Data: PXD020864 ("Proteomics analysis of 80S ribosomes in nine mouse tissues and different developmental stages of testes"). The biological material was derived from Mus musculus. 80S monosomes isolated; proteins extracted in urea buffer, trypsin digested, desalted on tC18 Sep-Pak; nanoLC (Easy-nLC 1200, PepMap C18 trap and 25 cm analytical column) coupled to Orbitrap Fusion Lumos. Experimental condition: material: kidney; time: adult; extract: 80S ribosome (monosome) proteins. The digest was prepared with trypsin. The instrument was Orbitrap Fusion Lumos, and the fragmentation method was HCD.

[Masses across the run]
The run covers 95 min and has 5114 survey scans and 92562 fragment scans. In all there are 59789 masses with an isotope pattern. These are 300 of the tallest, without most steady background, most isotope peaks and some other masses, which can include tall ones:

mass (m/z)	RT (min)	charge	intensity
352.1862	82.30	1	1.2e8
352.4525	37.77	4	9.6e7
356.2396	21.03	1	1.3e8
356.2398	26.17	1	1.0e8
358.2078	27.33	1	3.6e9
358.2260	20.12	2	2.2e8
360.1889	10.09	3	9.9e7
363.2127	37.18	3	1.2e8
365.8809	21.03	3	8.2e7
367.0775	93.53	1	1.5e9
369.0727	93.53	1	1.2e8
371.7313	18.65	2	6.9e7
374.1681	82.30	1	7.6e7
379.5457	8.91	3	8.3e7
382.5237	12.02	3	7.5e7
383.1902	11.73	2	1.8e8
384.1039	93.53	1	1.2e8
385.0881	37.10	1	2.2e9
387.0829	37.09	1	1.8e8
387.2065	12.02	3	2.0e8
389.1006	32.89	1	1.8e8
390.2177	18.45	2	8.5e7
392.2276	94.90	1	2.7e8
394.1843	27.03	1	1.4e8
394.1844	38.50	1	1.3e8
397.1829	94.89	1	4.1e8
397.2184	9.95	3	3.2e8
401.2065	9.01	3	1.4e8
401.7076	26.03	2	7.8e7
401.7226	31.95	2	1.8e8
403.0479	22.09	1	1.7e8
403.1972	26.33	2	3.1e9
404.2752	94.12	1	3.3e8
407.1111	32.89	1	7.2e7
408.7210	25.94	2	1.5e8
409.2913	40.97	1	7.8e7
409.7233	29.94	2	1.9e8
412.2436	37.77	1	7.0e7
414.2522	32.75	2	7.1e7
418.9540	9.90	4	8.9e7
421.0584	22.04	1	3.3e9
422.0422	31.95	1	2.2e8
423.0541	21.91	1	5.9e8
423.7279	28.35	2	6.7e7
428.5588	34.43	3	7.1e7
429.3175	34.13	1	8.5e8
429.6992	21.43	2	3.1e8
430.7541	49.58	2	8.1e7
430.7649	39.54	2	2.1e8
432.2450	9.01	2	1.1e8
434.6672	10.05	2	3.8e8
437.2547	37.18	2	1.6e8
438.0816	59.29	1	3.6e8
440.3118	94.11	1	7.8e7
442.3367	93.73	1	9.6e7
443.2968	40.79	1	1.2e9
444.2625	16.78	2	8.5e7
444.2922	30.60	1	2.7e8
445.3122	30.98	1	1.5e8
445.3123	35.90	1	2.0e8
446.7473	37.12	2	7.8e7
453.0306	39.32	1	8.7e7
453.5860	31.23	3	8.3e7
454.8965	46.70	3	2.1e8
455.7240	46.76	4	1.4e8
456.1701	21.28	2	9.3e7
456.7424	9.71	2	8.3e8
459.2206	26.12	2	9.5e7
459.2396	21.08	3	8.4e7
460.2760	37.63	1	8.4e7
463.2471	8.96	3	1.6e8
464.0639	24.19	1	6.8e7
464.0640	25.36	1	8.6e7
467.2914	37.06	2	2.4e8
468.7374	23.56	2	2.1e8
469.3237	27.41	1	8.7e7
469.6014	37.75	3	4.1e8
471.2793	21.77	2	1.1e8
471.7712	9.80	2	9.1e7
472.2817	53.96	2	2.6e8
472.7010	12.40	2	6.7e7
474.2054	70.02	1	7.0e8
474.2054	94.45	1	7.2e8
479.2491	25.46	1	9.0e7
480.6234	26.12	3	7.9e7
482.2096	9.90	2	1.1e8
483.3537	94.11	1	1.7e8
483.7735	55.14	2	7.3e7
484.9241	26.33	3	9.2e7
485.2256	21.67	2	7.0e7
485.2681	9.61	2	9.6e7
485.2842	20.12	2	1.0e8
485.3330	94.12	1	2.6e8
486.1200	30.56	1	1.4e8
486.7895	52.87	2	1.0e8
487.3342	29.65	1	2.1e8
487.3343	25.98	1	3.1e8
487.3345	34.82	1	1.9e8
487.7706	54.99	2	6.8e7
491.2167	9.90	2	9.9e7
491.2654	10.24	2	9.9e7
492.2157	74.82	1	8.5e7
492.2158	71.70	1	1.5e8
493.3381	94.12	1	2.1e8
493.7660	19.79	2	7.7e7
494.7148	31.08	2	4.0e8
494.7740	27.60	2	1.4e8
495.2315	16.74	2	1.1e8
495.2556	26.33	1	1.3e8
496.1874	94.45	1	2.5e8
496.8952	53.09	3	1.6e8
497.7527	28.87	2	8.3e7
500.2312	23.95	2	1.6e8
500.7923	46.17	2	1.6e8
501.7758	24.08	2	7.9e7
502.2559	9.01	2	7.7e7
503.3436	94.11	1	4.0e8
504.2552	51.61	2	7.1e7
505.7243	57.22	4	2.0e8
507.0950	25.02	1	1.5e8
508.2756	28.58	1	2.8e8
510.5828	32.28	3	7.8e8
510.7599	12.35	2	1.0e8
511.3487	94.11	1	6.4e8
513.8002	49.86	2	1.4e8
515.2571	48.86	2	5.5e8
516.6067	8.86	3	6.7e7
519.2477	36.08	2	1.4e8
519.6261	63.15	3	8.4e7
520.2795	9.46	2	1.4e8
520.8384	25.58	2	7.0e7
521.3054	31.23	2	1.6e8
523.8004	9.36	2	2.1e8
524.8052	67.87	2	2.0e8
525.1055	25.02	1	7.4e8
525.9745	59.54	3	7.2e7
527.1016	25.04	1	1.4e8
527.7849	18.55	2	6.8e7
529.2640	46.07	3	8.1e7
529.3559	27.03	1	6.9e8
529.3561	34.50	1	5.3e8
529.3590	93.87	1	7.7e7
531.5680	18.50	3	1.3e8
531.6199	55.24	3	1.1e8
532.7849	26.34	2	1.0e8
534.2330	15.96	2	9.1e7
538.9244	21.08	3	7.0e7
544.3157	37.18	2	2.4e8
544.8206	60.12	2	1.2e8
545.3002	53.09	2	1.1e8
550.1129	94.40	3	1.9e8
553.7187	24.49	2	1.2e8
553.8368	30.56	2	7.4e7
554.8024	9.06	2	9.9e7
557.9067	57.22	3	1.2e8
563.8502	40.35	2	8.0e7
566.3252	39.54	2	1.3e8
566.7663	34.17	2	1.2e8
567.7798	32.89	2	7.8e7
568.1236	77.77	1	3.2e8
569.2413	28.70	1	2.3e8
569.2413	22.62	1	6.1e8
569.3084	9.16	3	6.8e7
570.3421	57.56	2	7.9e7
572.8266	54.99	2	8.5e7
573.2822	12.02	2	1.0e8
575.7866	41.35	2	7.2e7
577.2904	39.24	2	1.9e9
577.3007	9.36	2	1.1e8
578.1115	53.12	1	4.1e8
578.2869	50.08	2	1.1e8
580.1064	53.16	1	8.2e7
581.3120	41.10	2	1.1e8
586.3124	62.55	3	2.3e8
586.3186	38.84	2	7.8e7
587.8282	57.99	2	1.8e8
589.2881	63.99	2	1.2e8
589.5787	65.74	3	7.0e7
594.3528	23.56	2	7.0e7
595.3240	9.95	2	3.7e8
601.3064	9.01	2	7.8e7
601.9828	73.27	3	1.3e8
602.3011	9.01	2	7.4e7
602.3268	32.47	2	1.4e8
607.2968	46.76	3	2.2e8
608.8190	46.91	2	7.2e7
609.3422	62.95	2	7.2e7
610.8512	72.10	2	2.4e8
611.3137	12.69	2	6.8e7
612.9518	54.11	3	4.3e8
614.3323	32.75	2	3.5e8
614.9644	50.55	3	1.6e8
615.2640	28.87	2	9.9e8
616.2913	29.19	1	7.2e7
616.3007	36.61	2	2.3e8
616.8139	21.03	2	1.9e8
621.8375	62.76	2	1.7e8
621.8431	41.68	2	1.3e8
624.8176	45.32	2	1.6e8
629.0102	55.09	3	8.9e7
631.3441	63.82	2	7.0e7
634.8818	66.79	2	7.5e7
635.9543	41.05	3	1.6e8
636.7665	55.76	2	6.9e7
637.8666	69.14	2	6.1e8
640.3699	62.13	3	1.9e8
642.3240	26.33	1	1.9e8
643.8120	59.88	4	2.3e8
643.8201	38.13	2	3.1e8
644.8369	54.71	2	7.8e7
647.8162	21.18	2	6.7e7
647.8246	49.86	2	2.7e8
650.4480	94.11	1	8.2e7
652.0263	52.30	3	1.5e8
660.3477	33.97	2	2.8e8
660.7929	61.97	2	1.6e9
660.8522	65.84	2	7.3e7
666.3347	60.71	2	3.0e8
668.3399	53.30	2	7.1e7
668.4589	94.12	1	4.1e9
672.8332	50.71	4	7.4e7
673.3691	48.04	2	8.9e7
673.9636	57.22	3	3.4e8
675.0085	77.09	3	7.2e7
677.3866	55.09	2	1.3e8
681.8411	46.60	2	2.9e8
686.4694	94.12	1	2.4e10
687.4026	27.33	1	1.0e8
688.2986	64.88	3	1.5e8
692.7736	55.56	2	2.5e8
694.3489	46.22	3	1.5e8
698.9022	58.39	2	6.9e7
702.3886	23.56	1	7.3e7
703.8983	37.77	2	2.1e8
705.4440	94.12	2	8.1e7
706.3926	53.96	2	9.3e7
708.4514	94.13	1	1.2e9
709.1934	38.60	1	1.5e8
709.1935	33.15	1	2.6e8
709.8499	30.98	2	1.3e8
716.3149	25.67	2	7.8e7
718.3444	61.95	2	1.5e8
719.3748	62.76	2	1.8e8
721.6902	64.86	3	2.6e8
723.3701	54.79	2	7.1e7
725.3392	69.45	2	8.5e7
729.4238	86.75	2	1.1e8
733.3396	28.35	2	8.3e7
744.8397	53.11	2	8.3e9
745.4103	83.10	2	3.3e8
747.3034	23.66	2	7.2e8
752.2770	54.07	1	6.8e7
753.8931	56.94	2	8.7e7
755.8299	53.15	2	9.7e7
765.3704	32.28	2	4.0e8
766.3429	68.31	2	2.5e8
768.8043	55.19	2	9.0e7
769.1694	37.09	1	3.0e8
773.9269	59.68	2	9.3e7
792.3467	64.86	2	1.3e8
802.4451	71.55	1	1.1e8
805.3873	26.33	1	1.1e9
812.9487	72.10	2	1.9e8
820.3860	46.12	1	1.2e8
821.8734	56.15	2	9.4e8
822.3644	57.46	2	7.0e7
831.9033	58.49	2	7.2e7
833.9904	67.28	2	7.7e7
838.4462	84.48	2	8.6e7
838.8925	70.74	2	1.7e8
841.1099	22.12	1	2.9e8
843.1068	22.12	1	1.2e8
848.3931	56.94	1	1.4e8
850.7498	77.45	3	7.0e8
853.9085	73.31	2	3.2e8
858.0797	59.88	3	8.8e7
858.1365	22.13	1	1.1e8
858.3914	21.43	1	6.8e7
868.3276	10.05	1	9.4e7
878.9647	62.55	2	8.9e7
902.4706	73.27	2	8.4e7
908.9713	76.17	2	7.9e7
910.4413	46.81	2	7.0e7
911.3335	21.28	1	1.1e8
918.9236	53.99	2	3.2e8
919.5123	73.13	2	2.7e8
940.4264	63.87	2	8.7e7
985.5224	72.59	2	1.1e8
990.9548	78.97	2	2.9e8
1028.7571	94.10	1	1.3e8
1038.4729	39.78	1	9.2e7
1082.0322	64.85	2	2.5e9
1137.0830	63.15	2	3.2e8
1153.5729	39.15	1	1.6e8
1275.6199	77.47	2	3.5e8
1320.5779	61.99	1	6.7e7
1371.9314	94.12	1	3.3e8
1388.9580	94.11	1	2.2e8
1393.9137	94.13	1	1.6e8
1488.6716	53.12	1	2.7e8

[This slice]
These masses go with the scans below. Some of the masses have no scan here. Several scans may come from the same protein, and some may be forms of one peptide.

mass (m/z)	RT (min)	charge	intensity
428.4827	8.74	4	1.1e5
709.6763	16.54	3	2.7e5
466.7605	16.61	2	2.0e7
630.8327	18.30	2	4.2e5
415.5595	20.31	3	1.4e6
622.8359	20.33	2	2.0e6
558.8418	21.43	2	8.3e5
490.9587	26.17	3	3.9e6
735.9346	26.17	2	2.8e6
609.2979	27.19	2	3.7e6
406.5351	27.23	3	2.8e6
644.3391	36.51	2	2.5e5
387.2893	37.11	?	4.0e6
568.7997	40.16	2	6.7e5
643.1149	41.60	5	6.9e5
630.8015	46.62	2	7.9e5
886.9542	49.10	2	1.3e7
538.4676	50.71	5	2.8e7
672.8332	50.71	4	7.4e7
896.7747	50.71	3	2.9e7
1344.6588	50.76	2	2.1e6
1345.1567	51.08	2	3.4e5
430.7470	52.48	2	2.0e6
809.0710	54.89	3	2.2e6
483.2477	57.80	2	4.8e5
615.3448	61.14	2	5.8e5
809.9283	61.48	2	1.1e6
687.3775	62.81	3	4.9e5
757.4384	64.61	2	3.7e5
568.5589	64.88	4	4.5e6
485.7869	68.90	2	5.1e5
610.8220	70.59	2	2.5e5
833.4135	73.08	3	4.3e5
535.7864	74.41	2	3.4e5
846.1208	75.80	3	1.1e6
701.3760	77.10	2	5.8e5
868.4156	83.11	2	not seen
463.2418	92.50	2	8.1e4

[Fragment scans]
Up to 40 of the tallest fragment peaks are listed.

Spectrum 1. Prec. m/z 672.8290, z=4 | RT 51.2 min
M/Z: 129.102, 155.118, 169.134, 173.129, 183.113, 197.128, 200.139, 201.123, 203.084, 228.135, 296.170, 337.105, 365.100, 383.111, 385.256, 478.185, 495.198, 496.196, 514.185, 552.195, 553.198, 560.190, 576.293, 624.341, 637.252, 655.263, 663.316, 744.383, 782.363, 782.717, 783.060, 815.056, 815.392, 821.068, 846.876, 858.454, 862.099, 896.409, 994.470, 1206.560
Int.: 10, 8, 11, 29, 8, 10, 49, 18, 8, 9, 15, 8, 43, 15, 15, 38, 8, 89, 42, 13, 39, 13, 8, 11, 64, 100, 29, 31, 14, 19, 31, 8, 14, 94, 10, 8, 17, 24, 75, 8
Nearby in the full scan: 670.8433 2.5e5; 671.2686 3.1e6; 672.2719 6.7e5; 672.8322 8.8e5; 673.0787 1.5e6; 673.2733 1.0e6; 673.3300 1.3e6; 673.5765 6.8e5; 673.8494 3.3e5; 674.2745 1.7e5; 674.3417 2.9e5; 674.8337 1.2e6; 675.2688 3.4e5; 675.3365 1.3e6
What it could be: {"SIMAAAGVPVVEGYHGKDQSDQC(+57.02)LR": "90%"}
Ion assignments:
994.470: y17++
663.316: y17+++
173.129: a2+
896.409: y15++
201.123: b2+
846.876: y14++
228.135: internal AGV
1206.560: y10+
576.293: y4+
183.113: b2-H2O+

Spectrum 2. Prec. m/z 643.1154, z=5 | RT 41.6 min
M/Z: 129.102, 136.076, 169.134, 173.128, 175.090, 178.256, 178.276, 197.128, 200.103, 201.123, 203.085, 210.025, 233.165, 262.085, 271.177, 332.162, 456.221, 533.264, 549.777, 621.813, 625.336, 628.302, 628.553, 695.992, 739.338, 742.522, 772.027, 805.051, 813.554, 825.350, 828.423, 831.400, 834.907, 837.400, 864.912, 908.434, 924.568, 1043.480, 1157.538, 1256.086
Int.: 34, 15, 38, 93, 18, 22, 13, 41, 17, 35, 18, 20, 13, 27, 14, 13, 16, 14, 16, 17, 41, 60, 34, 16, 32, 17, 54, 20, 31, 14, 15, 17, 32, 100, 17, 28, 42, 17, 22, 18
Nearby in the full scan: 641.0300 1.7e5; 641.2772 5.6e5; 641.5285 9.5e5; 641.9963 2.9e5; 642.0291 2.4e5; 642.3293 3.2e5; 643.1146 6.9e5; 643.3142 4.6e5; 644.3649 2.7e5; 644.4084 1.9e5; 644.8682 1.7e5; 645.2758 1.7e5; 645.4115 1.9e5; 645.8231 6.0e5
What it could be: {"SIMAAAGVPVVEGYHGKDQSDQC(+57.02)LREHAGK with an M+1 precursor": "90%"}
Ion assignments:
837.400: y22+++
173.128: a2+
772.027: y20+++
201.123: b2+
129.102: y1-H2O+
1157.538: y20++
805.051: y21+++
1043.480: y18++
200.103: internal AAG
864.912: y15++
549.777: y9++
695.992: y18+++
136.076: imm(Y)
332.162: b3+

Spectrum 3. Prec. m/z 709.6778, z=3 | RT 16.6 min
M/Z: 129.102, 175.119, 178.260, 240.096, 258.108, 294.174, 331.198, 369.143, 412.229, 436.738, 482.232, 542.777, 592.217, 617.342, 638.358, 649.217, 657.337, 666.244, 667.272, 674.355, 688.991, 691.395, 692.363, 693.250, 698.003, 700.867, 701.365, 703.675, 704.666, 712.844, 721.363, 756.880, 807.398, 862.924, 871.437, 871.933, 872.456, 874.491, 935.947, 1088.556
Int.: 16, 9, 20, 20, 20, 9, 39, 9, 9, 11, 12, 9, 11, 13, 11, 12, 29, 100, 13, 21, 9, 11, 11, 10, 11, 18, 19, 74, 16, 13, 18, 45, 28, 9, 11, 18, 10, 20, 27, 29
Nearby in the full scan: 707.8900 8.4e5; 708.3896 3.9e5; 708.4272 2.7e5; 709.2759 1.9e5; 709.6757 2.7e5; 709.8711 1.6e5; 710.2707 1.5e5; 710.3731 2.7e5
What it could be: {"QQEQTAQGTAPDAVDQQRR": "99%"}
Ion assignments:
703.675: parent-H2O+++
756.880: y14++
657.337: y12++
807.398: y15++
935.947: y17++
240.096: b2-NH3+
258.108: internal QE
871.933: y16++ M+1
721.363: y13++
712.844: y13-NH3++
871.437: y16++
436.738: y7++
872.456: y7+
294.174: y4++
369.143: b3-NH3+
862.924: y16-NH3++
542.777: y9++
175.119: y1+

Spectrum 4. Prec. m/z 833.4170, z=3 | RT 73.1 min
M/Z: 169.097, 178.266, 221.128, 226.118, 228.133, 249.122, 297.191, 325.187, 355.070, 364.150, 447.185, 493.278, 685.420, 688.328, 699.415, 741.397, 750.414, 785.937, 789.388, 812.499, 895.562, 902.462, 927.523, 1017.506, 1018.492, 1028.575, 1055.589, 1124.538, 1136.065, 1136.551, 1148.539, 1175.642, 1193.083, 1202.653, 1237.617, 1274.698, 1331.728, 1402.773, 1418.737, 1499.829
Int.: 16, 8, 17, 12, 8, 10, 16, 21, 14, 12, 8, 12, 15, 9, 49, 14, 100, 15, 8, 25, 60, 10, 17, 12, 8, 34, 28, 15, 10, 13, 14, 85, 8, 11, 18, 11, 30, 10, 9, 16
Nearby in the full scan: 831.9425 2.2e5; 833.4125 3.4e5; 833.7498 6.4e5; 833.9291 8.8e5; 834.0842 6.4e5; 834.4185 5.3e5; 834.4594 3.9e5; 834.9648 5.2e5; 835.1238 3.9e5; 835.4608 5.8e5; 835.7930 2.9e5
What it could be: {"LNSDFDRYLLLMDLQDRNEK": "90%"}
Ion assignments:
1237.617: b10+
1124.538: b9+
1148.539: y9+
1017.506: y8+
1136.065: y18++
902.462: y7+
1193.083: y19++
789.388: y6+
228.133: b2+
Likely also present: TFDTFC(+57.02)PLGPALVTK [z=2] - b2+ 249.122, b3+ 364.150, y9+ 895.562, y10+ 1055.589, y13+ 1418.737

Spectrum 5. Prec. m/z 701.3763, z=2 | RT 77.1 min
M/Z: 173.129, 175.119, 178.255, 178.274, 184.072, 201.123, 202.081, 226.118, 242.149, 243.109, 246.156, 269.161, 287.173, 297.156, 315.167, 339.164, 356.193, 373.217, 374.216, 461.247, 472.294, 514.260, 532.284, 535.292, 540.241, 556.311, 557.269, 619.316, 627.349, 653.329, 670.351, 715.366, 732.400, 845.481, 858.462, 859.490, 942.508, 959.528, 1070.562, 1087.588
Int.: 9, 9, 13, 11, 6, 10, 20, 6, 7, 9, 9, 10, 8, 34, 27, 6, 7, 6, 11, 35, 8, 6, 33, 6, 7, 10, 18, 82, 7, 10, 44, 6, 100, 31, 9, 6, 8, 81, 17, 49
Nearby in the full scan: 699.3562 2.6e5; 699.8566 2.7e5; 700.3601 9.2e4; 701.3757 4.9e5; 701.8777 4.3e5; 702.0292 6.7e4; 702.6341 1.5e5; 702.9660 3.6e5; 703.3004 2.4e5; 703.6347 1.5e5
What it could be: {"(+43.01)-ASLQNLLSASQAR": "80%", "something unlisted": "20%"}
Ion assignments:
732.400: y7+
619.316: y6+
959.528: y9+
1087.588: y10+
670.351: b6+
461.247: y4+
297.156: b3-H2O+
532.284: y5+
845.481: y8+
315.167: b3+
202.081: b2+
557.269: b5+
1070.562: y10-NH3+
374.216: y3+
653.329: b6-NH3+
201.123: internal SL
243.109: internal QN
246.156: y2+
175.119: y1+
173.129: internal SL-CO
287.173: a3+
942.508: y9-NH3+
540.241: b5-NH3+
242.149: internal LQ
356.193: internal LQN
184.072: b2-H2O+
715.366: y7-NH3+
535.292: y10-H2O++

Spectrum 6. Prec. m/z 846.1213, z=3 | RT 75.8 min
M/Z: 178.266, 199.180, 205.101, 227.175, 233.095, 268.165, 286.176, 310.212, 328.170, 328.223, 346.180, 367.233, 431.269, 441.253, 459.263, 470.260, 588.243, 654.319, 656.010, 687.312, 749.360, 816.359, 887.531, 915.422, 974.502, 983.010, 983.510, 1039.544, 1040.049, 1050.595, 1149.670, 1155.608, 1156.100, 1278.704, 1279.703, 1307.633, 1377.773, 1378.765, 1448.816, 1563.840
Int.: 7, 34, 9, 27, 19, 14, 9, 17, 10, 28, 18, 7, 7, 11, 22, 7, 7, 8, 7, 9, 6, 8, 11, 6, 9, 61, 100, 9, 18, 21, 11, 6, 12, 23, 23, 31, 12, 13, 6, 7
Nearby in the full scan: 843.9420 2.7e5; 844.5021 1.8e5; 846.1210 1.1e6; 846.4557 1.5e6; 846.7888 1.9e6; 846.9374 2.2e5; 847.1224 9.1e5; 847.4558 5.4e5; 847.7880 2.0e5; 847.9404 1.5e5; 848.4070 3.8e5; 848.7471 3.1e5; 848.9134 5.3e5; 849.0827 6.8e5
What it could be: {"IITMLPSSMNAVEVYSGANGILKK": "90%"}
Ion assignments:
983.510: y19++ M+1
983.010: y19++
199.180: a2+
328.223: b3+
227.175: b2+
1279.703: y12+ M+1
1278.704: y12+
459.263: b4+
1050.595: y10+
233.095: internal TM
1040.049: y20++ M+1
346.180: internal ITM
310.212: b3-H2O+
1378.765: y13+ M+1
1377.773: y13+
1149.670: y11+
887.531: y9+
441.253: b4-H2O+
328.170: internal ITM-H2O
1039.544: y20++
205.101: internal TM-CO
974.502: b9+
588.243: internal PSSMNA
431.269: a4+
1448.816: y14+

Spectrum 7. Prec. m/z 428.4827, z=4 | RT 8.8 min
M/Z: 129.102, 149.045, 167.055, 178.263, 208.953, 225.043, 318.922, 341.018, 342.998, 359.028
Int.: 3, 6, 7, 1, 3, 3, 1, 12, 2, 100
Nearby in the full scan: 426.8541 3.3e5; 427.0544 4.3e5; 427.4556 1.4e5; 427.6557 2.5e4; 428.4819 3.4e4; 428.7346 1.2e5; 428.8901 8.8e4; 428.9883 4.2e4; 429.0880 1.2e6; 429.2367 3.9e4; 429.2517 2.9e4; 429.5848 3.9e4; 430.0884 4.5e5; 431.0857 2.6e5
What it could be: {"KKPLGERPKDEEER": "60%", "something unlisted": "40%"}
Ion assignments:
129.102: b2++

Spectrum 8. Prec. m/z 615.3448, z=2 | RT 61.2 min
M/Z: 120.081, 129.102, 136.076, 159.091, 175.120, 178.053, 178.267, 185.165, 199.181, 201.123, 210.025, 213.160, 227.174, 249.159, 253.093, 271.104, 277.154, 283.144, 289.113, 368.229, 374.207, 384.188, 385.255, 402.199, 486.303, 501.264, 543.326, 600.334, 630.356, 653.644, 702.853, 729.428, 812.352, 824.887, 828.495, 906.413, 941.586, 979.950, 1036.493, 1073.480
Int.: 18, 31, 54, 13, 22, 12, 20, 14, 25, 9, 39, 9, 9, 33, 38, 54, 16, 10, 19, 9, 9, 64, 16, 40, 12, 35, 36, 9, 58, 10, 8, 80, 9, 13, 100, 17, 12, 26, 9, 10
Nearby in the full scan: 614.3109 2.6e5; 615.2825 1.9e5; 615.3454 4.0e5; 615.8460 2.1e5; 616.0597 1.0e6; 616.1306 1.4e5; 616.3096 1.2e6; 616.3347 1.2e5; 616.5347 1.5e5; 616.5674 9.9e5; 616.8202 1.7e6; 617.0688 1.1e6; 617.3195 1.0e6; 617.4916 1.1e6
What it could be: {"(+43.01)-ASSIVVSGTPIR": "90%"}
Ion assignments:
828.495: y8+
729.428: y7+
384.188: b4-H2O+
630.356: y6+
271.104: b3-H2O+
402.199: b4+
543.326: y5+
501.264: b5+
175.120: y1+
289.113: b3+
385.255: y3+
185.165: internal IV-CO
486.303: y4+
941.586: y9+
213.160: internal IV
368.229: y3-NH3+
201.123: internal SI
600.334: b6+

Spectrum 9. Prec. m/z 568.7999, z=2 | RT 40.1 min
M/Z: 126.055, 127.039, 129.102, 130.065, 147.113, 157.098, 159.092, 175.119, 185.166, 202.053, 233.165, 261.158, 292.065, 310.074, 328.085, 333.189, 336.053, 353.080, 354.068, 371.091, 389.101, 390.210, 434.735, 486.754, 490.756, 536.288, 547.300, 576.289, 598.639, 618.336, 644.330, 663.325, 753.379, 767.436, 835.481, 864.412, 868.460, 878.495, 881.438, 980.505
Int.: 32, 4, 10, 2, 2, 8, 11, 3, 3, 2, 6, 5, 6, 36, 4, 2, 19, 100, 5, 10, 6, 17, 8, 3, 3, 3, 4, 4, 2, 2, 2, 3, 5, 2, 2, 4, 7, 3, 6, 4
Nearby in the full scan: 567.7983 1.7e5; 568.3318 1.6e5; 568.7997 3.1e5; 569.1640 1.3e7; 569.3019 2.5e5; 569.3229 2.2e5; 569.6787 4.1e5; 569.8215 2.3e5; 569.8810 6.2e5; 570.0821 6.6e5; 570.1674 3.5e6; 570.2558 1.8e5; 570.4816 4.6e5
What it could be: {"(+43.01)-IVQDAYKEK": "40%", "something unlisted": "60%"}
Ion assignments:
129.102: a1+
157.098: b1+
881.438: y7+
753.379: y6+
980.505: y8+
864.412: y7-NH3+
490.756: y8++
147.113: y1+

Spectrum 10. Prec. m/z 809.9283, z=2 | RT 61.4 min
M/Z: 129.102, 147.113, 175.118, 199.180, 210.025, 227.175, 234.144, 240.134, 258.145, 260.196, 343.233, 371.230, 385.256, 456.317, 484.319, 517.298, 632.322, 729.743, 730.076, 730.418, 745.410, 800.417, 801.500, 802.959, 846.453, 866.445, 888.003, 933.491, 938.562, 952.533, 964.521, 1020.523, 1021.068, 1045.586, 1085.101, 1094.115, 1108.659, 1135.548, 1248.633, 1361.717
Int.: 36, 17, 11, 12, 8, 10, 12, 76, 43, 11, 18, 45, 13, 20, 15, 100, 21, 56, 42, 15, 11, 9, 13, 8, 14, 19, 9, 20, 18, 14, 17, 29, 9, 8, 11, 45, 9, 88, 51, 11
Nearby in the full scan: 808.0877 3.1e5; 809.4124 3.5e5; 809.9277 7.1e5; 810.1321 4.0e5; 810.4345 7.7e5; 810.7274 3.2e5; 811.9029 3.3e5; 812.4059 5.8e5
What it could be: {"GSLLIDSSTIDPSVSK": "99%"}
Ion assignments:
517.298: y5+
1135.548: y11+
240.134: b3-H2O+
1248.633: y12+
371.230: b4+
258.145: b3+
129.102: y1-H2O+
1020.523: y10+
632.322: y6+
933.491: y9+
343.233: a4+
147.113: y1+
846.453: y8+
234.144: y2+
199.180: internal LL-CO
1361.717: y13+
745.410: y7+
227.175: internal LL

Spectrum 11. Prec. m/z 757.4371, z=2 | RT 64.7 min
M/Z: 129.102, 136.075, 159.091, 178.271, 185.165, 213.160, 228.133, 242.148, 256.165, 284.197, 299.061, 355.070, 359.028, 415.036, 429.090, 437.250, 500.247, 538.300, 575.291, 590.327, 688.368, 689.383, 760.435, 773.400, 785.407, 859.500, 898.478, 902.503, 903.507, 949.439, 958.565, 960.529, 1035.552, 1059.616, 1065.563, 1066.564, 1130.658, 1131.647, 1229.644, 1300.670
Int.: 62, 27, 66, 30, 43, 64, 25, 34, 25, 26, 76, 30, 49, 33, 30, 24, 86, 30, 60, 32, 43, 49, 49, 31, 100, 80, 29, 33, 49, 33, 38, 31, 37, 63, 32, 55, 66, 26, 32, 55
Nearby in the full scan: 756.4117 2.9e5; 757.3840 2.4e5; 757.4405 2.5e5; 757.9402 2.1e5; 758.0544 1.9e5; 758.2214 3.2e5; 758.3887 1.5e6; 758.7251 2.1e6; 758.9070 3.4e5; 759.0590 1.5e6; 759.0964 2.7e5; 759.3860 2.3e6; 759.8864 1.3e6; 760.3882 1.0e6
What it could be: not identified

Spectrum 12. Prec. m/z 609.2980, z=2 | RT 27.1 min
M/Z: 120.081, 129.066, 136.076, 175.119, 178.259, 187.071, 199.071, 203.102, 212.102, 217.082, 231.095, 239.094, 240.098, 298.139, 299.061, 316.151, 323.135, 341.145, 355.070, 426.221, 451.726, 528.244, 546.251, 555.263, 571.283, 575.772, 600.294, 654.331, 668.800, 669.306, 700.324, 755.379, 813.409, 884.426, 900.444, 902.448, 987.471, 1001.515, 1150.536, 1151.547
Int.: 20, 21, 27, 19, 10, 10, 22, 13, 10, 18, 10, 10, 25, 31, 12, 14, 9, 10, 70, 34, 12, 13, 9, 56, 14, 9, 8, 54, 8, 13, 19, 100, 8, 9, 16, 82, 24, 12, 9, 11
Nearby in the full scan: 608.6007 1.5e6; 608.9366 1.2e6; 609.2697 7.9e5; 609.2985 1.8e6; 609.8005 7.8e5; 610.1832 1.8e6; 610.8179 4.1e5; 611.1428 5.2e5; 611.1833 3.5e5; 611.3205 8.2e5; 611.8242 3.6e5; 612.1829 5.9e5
What it could be: {"ESVFTVEGGHR": "99%"}
Ion assignments:
755.379: y7+
902.448: y8+
555.263: y5+
654.331: y6+
426.221: y4+
298.139: b3-H2O+
199.071: b2-H2O+
120.081: imm(F)
175.119: y1+
217.082: b2+
316.151: b3+
1001.515: y9+
451.726: y8++
187.071: internal EG
546.251: b5-H2O+
600.294: parent-H2O++

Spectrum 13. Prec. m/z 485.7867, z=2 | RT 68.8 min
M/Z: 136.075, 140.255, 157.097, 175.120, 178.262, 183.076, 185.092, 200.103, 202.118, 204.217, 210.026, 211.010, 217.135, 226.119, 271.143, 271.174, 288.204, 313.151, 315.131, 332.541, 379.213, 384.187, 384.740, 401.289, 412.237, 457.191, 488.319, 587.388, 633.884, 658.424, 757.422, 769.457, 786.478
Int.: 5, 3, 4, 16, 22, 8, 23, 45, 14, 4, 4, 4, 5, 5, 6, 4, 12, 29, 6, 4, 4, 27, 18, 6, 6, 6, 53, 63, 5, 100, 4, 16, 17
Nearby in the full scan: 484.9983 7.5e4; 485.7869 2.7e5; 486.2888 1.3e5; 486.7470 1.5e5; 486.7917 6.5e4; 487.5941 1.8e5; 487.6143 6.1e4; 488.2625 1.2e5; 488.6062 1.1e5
What it could be: {"(+42.01)-AAQAVSLLR": "99%"}
Ion assignments:
658.424: y6+
587.388: y5+
488.319: y4+
200.103: internal AQ
313.151: b3+
384.187: b4+
185.092: b2+
384.740: y7-H2O++
786.478: y7+
769.457: y7-NH3+
175.120: y1+
288.204: y2+
401.289: y3+
271.143: internal AQA
271.174: y2-NH3+
157.097: a2+

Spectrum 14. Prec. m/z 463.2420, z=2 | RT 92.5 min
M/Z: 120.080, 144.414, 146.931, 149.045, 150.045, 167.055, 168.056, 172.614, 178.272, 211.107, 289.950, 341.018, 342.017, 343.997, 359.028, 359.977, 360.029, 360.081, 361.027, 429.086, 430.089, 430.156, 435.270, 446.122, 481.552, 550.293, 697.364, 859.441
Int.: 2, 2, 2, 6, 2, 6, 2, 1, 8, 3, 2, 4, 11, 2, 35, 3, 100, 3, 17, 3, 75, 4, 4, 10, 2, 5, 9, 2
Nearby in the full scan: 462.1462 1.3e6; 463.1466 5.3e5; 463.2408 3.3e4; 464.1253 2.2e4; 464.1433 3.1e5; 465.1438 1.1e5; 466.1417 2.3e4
What it could be: {"(+42.01)-SVFDLFR": "80%", "something unlisted": "20%"}
Ion assignments:
697.364: y5+
550.293: y4+
435.270: y3+
211.107: b2-H2O+
120.080: imm(F)

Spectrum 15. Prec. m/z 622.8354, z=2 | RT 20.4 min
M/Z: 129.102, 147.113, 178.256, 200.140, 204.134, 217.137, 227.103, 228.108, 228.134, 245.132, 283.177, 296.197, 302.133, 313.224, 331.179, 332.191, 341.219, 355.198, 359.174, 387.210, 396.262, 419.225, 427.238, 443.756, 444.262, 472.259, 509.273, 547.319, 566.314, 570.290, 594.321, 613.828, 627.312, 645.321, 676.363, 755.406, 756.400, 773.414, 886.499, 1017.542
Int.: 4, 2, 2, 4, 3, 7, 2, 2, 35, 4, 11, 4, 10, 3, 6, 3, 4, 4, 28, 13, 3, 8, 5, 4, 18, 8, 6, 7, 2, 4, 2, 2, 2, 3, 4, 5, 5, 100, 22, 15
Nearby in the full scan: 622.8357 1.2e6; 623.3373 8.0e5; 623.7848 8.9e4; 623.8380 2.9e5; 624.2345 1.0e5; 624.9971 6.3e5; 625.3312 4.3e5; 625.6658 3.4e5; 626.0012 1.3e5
What it could be: {"GGIMLPEKSQGK": "99%"}
Ion assignments:
773.414: y7+
228.134: b3+
359.174: b4+
886.499: y8+
444.262: a5+
1017.542: y9+
387.210: y7++
472.259: b5+
419.225: y4+
217.137: internal IM-CO
547.319: y5+
509.273: y9++
331.179: a4+
755.406: y7-H2O+
129.102: y1-H2O+
245.132: internal IM
443.756: y8++
355.198: internal PEK
200.140: a3+
570.290: internal PEKSQ
676.363: y6+
204.134: y2+
332.191: y3+
627.312: internal PEKSQG
594.321: y11++
147.113: y1+
613.828: parent-H2O++
227.103: internal PE

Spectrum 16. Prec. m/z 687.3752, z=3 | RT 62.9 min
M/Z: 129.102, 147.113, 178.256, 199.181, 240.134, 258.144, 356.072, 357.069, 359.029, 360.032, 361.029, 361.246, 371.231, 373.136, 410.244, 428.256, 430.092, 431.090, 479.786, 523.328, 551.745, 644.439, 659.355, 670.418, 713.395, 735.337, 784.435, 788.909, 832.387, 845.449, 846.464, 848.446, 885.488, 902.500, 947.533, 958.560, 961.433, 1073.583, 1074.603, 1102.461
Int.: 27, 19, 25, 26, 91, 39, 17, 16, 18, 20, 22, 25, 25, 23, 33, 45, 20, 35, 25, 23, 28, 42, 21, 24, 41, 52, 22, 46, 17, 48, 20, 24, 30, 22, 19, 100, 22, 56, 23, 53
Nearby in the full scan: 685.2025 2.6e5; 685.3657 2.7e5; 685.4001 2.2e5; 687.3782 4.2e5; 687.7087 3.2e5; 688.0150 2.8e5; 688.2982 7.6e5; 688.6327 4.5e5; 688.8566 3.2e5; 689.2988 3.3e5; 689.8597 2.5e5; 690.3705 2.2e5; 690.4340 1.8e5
Relative to scan 10, this peptide measures about 441.26 Da heavier. The peaks in common include that scan's b3+, b4+ and y1+. Moved by the same mass: that scan's y5+ to 958.560 (y9+ here), y6+ to 1073.583 (y10+ here).
What it could be: {"GSLLIDSSTIDPSVSKELAK": "90%"}
Ion assignments:
958.560: y9+
240.134: b3-H2O+
1073.583: y10+
845.449: y16++
788.909: y15++
258.144: b3+
129.102: y1-H2O+
479.786: y9++
371.231: b4+
147.113: y1+

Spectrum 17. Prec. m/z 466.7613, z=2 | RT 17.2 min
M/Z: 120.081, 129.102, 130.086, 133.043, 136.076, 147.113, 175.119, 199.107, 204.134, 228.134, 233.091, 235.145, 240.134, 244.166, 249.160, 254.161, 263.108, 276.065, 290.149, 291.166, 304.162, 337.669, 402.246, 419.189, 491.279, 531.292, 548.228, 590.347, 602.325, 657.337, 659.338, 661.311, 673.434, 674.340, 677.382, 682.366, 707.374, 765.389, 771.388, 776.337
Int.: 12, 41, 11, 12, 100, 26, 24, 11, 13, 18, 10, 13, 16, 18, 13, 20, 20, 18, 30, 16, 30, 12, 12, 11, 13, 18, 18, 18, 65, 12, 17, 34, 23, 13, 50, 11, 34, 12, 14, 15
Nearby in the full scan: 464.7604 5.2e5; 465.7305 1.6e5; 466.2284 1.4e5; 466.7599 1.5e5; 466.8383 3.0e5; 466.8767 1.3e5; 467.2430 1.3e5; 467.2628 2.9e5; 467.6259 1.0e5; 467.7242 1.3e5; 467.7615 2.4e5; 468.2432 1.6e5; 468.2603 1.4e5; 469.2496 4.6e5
What it could be: unknown

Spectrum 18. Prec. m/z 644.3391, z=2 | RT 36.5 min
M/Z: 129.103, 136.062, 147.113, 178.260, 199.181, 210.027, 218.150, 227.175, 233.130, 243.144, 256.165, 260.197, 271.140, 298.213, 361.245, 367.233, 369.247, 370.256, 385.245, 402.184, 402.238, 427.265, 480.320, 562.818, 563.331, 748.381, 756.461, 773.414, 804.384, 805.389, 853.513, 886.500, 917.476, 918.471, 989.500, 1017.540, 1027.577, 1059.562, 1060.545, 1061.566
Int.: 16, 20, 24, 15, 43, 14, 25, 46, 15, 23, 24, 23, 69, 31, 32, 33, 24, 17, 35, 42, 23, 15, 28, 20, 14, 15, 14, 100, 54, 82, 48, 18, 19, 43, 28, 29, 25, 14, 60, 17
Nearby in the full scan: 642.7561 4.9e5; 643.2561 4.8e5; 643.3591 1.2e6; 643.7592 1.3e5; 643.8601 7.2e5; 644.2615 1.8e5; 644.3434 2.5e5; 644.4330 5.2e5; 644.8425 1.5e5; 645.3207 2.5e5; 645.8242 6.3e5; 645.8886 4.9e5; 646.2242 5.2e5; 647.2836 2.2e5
What it could be: {"(+43.01)-GGIMLPEKSQGK": "25%", "something unlisted": "75%"}
Ion assignments:
773.414: y7+
271.140: b3+
402.184: b4+
1017.540: y9+
147.113: y1+
243.144: a3+
886.500: y8+
129.103: y1-H2O+

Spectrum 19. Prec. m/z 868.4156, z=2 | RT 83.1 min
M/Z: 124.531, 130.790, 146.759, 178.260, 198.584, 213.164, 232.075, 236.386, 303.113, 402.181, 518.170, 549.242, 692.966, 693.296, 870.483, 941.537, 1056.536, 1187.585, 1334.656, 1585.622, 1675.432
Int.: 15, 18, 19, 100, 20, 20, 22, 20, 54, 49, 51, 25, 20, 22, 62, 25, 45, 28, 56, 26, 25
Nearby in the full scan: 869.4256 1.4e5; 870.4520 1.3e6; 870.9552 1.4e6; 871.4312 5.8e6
What it could be: {"(+43.01)-MGAVFMDAPVSGGVGAAR": "40%", "something unlisted": "60%"}
Ion assignments:
870.483: y10+
1334.656: y14+
303.113: b3+
402.181: b4+
1056.536: y12+
1187.585: y13+
549.242: b5+
232.075: b2+

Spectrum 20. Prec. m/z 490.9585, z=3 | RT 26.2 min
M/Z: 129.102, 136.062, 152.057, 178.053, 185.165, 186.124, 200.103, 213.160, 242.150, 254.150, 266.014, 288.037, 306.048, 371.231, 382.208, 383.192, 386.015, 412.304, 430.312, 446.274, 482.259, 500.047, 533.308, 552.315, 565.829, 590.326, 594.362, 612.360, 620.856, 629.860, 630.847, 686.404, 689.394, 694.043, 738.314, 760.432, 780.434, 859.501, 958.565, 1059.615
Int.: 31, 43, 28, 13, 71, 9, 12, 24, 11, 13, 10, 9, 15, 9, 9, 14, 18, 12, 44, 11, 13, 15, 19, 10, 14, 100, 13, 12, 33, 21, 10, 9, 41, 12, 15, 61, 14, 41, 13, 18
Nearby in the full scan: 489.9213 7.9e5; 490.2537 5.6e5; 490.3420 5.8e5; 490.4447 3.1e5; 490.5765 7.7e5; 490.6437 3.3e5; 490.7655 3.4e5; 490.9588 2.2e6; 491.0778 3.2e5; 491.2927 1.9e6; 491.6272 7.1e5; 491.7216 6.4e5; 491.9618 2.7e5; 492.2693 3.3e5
What it could be: {"VLQATVVAVGSGGKGK": "99%"}
Ion assignments:
590.326: y7+
185.165: a2+
760.432: y9+
689.394: y8+
859.501: y10+
620.856: y14-H2O++
129.102: y1-H2O+
213.160: b2+
629.860: y14++
533.308: y6+
1059.615: y12+
565.829: y13++
958.565: y11+
594.362: b6-H2O+
200.103: internal QA
446.274: y5+
242.150: internal LQ
186.124: y2-H2O+
686.404: y15++
371.231: internal ATVV

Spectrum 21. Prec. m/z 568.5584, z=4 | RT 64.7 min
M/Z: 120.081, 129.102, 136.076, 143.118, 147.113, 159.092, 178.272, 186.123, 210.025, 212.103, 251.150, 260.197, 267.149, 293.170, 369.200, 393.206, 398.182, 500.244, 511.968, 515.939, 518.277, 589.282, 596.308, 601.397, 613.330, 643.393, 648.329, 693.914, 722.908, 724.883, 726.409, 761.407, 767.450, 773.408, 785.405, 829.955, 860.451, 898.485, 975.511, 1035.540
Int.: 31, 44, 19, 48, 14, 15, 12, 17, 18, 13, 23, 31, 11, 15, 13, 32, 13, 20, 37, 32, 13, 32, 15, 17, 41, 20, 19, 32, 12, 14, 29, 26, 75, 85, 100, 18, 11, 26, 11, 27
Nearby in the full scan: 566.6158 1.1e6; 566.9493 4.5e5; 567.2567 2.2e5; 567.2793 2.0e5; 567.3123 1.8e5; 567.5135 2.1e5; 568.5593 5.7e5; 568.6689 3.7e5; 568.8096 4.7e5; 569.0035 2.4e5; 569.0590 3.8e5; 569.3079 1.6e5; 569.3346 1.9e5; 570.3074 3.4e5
What it could be: {"GKENALLPNWLHLPVGYHGR": "99%"}
Ion assignments:
785.405: y7+
773.408: y13++
613.330: b6+
589.282: y5+
393.206: y7++
515.939: y13+++
726.409: b7+
1035.540: y9+
761.407: internal PNWLHL
898.485: y8+
251.150: internal LH
500.244: b5+
136.076: imm(Y)
829.955: y14++
186.123: b2+
159.092: imm(W)
596.308: b6-NH3+
724.883: y12++
369.200: y3+
398.182: internal PNW
212.103: internal PN
518.277: y9++

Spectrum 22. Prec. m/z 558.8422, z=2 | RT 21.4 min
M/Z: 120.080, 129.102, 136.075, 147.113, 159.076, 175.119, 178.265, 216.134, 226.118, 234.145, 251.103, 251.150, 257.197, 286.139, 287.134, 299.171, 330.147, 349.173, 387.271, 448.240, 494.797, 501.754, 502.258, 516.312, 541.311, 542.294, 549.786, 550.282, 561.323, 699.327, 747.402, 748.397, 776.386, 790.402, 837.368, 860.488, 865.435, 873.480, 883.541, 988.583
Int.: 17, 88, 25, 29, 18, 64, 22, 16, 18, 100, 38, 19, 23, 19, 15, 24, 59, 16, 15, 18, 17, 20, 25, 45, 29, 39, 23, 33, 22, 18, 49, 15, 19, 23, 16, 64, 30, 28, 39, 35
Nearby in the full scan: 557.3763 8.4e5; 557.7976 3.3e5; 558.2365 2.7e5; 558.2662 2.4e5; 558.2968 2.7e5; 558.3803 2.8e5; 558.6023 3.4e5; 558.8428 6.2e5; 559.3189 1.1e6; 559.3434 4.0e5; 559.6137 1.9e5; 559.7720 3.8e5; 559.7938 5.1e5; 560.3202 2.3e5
What it could be: {"KKIWLVDSK": "99%"}
Ion assignments:
234.145: y2+
129.102: y1-H2O+
860.488: y7+
747.402: y6+
883.541: b7+
988.583: y8+
147.113: y1+
257.197: b2+
561.323: y5+
448.240: y4+
494.797: y8++
216.134: y2-H2O+
349.173: y3+

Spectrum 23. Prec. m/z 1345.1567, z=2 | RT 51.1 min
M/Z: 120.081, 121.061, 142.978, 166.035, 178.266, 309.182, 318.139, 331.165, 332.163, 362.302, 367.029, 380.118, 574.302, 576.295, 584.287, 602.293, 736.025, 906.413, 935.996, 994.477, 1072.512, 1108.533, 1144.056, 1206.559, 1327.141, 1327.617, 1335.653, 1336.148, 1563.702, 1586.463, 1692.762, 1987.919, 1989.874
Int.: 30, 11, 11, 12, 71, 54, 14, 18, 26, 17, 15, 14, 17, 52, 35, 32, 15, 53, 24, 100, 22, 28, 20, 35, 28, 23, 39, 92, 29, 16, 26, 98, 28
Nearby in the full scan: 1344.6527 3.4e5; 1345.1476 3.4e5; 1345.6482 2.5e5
What it could be: {"SIMAAAGVPVVEGYHGKDQSDQC(+57.02)LR with an M+1 precursor": "90%"}
Ion assignments:
994.477: y17++
1987.919: y17+
1336.148: parent-NH3++
906.413: y7+
576.295: y4+
1335.653: parent-H2O++
584.287: b7-H2O+
1206.559: y10+
602.293: b7+
1563.702: y13+
1692.762: y14+
332.163: b3+
1072.512: y19++
574.302: a7+

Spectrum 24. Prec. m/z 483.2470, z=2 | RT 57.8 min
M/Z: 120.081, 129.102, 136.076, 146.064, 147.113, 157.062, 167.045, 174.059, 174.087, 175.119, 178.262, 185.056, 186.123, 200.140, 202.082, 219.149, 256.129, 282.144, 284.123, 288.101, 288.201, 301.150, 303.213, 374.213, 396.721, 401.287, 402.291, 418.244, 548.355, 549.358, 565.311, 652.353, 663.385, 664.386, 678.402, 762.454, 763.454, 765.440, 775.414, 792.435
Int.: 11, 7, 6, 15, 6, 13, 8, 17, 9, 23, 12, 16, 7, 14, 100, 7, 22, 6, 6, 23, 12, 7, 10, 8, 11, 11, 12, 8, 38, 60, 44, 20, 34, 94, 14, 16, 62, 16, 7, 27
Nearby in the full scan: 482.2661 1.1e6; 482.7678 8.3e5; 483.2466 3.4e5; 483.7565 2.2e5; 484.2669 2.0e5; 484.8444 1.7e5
What it could be: {"(+42.01)-MNIFDRK": "99%"}
Ion assignments:
565.311: y4+
792.435: y6+
288.101: b2+
174.059: b1+
146.064: a1+
396.721: y6++
120.081: imm(F)
303.213: y2+
418.244: y3+
129.102: y1-H2O+
775.414: y6-NH3+
147.113: y1+
Likely also present: SNVDFLLR [z=2] - y1+ 175.119, b2+ 202.082, y2+ 288.201, b3+ 301.150, y3+ 401.287, y4+ 548.355, y5+ 663.385, y6+ 762.454

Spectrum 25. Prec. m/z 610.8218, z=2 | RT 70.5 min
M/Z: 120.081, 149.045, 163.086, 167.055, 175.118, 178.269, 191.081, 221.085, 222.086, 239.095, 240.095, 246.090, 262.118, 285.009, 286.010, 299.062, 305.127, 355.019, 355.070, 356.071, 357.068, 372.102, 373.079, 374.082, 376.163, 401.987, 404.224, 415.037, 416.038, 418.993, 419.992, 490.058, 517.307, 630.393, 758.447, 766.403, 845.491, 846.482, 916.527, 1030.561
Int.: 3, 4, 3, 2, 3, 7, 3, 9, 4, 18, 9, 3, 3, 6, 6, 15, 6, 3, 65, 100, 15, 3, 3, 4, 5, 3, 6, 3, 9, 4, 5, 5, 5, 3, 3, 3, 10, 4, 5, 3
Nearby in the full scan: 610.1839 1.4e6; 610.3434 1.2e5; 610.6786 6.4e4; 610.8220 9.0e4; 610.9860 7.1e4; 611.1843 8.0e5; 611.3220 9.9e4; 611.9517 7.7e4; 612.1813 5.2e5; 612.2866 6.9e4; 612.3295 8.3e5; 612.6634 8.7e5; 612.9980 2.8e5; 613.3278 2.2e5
What it could be: {"(+43.01)-FNASQLITQR": "90%"}
Ion assignments:
845.491: y7+
404.224: y3+
305.127: b2+
376.163: b3+
517.307: y4+
916.527: y8+
758.447: y6+
163.086: a1+
191.081: b1+
630.393: y5+
1030.561: y9+
120.081: imm(F)
175.118: y1+

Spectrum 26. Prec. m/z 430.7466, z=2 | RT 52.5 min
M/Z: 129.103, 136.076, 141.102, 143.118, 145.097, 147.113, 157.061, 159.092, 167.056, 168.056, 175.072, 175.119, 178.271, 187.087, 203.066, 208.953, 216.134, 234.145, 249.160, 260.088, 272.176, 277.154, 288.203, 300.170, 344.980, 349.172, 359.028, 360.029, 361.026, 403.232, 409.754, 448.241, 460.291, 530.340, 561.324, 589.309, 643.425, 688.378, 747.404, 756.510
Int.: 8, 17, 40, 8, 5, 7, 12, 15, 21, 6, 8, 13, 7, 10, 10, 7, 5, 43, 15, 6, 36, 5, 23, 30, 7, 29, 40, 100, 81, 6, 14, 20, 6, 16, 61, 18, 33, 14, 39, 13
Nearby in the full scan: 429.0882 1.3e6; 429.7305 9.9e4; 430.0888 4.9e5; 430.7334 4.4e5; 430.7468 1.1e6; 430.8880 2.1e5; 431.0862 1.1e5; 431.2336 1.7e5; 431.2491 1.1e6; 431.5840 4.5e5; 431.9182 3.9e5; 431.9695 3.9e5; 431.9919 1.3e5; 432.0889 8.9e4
Compared with scan 22, this peptide measures about 256.19 Da lighter. The peaks in common include that scan's y1+, y2+, y3+, y4+, y5+ and y6+.
What it could be: {"IWLVDSK": "99%"}
Ion assignments:
561.324: y5+
234.145: y2+
747.404: y6+
272.176: a2+
300.170: b2+
349.172: y3+
448.241: y4+
159.092: imm(W)
129.103: y1-H2O+
147.113: y1+
216.134: y2-H2O+

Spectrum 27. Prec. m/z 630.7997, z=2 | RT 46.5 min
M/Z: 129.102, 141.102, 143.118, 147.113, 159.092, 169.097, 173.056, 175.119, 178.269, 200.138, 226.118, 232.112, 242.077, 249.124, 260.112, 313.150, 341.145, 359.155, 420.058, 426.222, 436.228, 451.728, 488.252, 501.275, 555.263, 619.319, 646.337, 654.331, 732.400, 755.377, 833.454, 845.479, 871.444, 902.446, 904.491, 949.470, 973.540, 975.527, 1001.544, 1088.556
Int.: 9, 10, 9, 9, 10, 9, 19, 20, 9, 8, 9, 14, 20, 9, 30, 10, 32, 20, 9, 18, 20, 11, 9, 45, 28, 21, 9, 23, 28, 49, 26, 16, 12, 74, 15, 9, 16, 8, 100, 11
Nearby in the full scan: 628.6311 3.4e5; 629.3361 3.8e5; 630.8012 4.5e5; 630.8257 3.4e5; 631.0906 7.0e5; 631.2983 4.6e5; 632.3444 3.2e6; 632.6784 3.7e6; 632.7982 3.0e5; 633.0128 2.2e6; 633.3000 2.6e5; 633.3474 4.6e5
Against scan 12, this peptide measures about 43.00 Da heavier. The peaks in common include that scan's y1+, y4+, y5+, y6+, y7+, y8+ and y8++. Moved by the same mass: scan 12's b3+ to 359.155.
What it could be: {"(+43.01)-ESVFTVEGGHR": "90%"}
Ion assignments:
902.446: y8+
755.377: y7+
341.145: b3-H2O+
555.263: y5+
654.331: y6+
175.119: y1+
359.155: b3+
242.077: b2-H2O+
173.056: b1+
426.222: y4+
1088.556: y10+
451.728: y8++

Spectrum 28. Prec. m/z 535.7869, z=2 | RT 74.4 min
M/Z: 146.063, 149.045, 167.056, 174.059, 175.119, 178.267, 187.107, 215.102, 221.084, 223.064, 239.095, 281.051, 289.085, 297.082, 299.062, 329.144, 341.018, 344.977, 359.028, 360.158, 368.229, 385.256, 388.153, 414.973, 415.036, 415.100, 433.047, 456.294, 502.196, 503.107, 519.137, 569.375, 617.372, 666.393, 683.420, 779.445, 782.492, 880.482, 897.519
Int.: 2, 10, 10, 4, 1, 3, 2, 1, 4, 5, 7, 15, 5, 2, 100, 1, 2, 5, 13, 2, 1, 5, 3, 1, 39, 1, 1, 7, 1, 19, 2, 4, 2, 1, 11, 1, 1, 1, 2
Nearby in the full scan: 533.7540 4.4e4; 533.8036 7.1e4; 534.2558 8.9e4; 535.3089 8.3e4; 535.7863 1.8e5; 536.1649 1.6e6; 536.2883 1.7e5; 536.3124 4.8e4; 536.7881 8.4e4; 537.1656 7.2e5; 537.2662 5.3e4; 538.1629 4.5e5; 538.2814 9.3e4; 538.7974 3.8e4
What it could be: {"(+42.01)-MDVNLAPLR": "99%"}
Ion assignments:
683.420: y6+
456.294: y4+
385.256: y3+
289.085: b2+
569.375: y5+
174.059: b1+
388.153: b3+
897.519: y8+
146.063: a1+
360.158: a3+
666.393: y6-NH3+
502.196: b4+
175.119: y1+
368.229: y3-NH3+
880.482: y8-NH3+
782.492: y7+

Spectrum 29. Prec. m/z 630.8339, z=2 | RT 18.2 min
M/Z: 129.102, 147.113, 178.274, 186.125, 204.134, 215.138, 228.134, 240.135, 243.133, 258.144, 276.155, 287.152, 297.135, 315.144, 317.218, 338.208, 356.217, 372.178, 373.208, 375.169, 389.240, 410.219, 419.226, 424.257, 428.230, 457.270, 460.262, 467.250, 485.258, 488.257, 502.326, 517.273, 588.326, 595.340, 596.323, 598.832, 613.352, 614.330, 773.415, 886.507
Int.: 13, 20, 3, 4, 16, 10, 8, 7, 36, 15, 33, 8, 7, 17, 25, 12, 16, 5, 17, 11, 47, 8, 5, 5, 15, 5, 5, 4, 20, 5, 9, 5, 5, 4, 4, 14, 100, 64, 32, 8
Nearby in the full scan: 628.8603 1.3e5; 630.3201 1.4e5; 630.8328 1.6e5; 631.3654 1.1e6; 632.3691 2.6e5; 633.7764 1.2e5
Relative to scan 15, the neutral mass is about 16.00 Da heavier. Recurring here: that scan's b3+, y1+, y2+, y4+, y7+ and y8+. Shifted by that mass, divided by the ion's charge: that scan's b4+ to 375.169, b5+ to 488.257, y9++ to 517.273.
What it could be: {"GGIM(+15.99)LPEKSQGK": "99%"}
Ion assignments:
773.415: y7+
147.113: y1+
204.134: y2+
598.832: parent-CH4SO++
129.102: y1-H2O+
375.169: b4+
886.507: y8+
228.134: b3+
460.262: a5+
517.273: y9++
488.257: b5+
424.257: b5-CH4SO+
419.226: y4+
186.125: y2-H2O+

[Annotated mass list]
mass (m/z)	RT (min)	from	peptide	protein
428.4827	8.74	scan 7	KKPLGERPKDEEER (uncertain)	Larp7, if the peptide is right
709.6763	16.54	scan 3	QQEQTAQGTAPDAVDQQRR	Lrba
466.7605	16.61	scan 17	no label	-
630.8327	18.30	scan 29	GGIM(+15.99)LPEKSQGK	Hspe1
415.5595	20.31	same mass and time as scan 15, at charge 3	GGIMLPEKSQGK	Hspe1
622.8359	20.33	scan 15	GGIMLPEKSQGK	Hspe1
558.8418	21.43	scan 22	KKIWLVDSK	Me1
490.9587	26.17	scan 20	VLQATVVAVGSGGKGK	Hspe1
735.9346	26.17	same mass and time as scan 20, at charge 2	VLQATVVAVGSGGKGK	Hspe1
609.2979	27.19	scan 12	ESVFTVEGGHR	Phb2
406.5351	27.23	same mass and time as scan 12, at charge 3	ESVFTVEGGHR	Phb2
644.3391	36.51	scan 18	(+43.01)-GGIMLPEKSQGK (only a guess)	Hspe1, if the peptide is right
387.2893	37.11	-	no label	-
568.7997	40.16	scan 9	(+43.01)-IVQDAYKEK (only a guess)	Me1, if the peptide is right
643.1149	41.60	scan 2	SIMAAAGVPVVEGYHGKDQSDQC(+57.02)LREHAGK with an M+1 precursor	Mccc1
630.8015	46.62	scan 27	(+43.01)-ESVFTVEGGHR	Phb2
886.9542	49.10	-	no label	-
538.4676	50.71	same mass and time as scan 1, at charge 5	SIMAAAGVPVVEGYHGKDQSDQC(+57.02)LR	Mccc1
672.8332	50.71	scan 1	SIMAAAGVPVVEGYHGKDQSDQC(+57.02)LR	Mccc1
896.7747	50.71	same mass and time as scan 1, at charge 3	SIMAAAGVPVVEGYHGKDQSDQC(+57.02)LR	Mccc1
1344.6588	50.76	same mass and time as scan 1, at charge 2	SIMAAAGVPVVEGYHGKDQSDQC(+57.02)LR	Mccc1
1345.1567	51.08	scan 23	SIMAAAGVPVVEGYHGKDQSDQC(+57.02)LR with an M+1 precursor	Mccc1
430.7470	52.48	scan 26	IWLVDSK	Me1
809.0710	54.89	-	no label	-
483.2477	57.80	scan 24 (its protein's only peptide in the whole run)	(+42.01)-MNIFDRK	Tmbim6 (rests on one peptide)
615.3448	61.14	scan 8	(+43.01)-ASSIVVSGTPIR	Fah
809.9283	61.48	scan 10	GSLLIDSSTIDPSVSK	Hibadh
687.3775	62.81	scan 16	GSLLIDSSTIDPSVSKELAK	Hibadh
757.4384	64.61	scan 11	no label	-
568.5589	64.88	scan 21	GKENALLPNWLHLPVGYHGR	Fah
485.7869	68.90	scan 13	(+42.01)-AAQAVSLLR	Psmd5
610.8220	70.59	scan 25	(+43.01)-FNASQLITQR	Phb2
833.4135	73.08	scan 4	LNSDFDRYLLLMDLQDRNEK	Me1
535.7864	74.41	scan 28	(+42.01)-MDVNLAPLR	Arl6ip5
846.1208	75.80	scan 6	IITMLPSSMNAVEVYSGANGILKK	Hibadh
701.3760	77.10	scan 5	(+43.01)-ASLQNLLSASQAR (uncertain)	Fah, if the peptide is right
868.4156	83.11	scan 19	(+43.01)-MGAVFMDAPVSGGVGAAR (only a guess)	Hibadh, if the peptide is right
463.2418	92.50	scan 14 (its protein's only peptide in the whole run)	(+42.01)-SVFDLFR (uncertain)	Hax1, if the peptide is right (rests on one peptide)

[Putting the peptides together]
- Scans 1, 2 and 23: 2 peptides of Methylcrotonoyl-CoA carboxylase subunit alpha, mitochondrial (Mccc1, Q99MR8). These scans cover residues 164-193 of its 717 residues.
- Scans 4, 22 and 26: 3 peptides of NADP-dependent malic enzyme (Me1, P06801). These scans cover residues 65-84 and 329-337 of its 572 residues. Scan 9 may belong here too.
- Scans 6, 10 and 16: 3 peptides of 3-hydroxyisobutyrate dehydrogenase, mitochondrial (Hibadh, Q99L13). These scans cover residues 98-121 and 125-144 of its 335 residues. Scan 19 may belong here too.
- Scans 8 and 21: 2 peptides of Fumarylacetoacetase (Fah, P35505). These scans cover residues 143-174 of its 419 residues. Scan 5 may belong here too.
- Scans 12, 25 and 27: 2 peptides of Prohibitin-2 (Phb2, O35129). These scans cover residues 38-48 and 148-157 of its 299 residues.
- Scans 15, 20 and 29: 2 peptides of 10 kDa heat shock protein, mitochondrial (Hspe1, Q64433). These scans cover residues 29-56 of its 102 residues. Scan 18 may belong here too.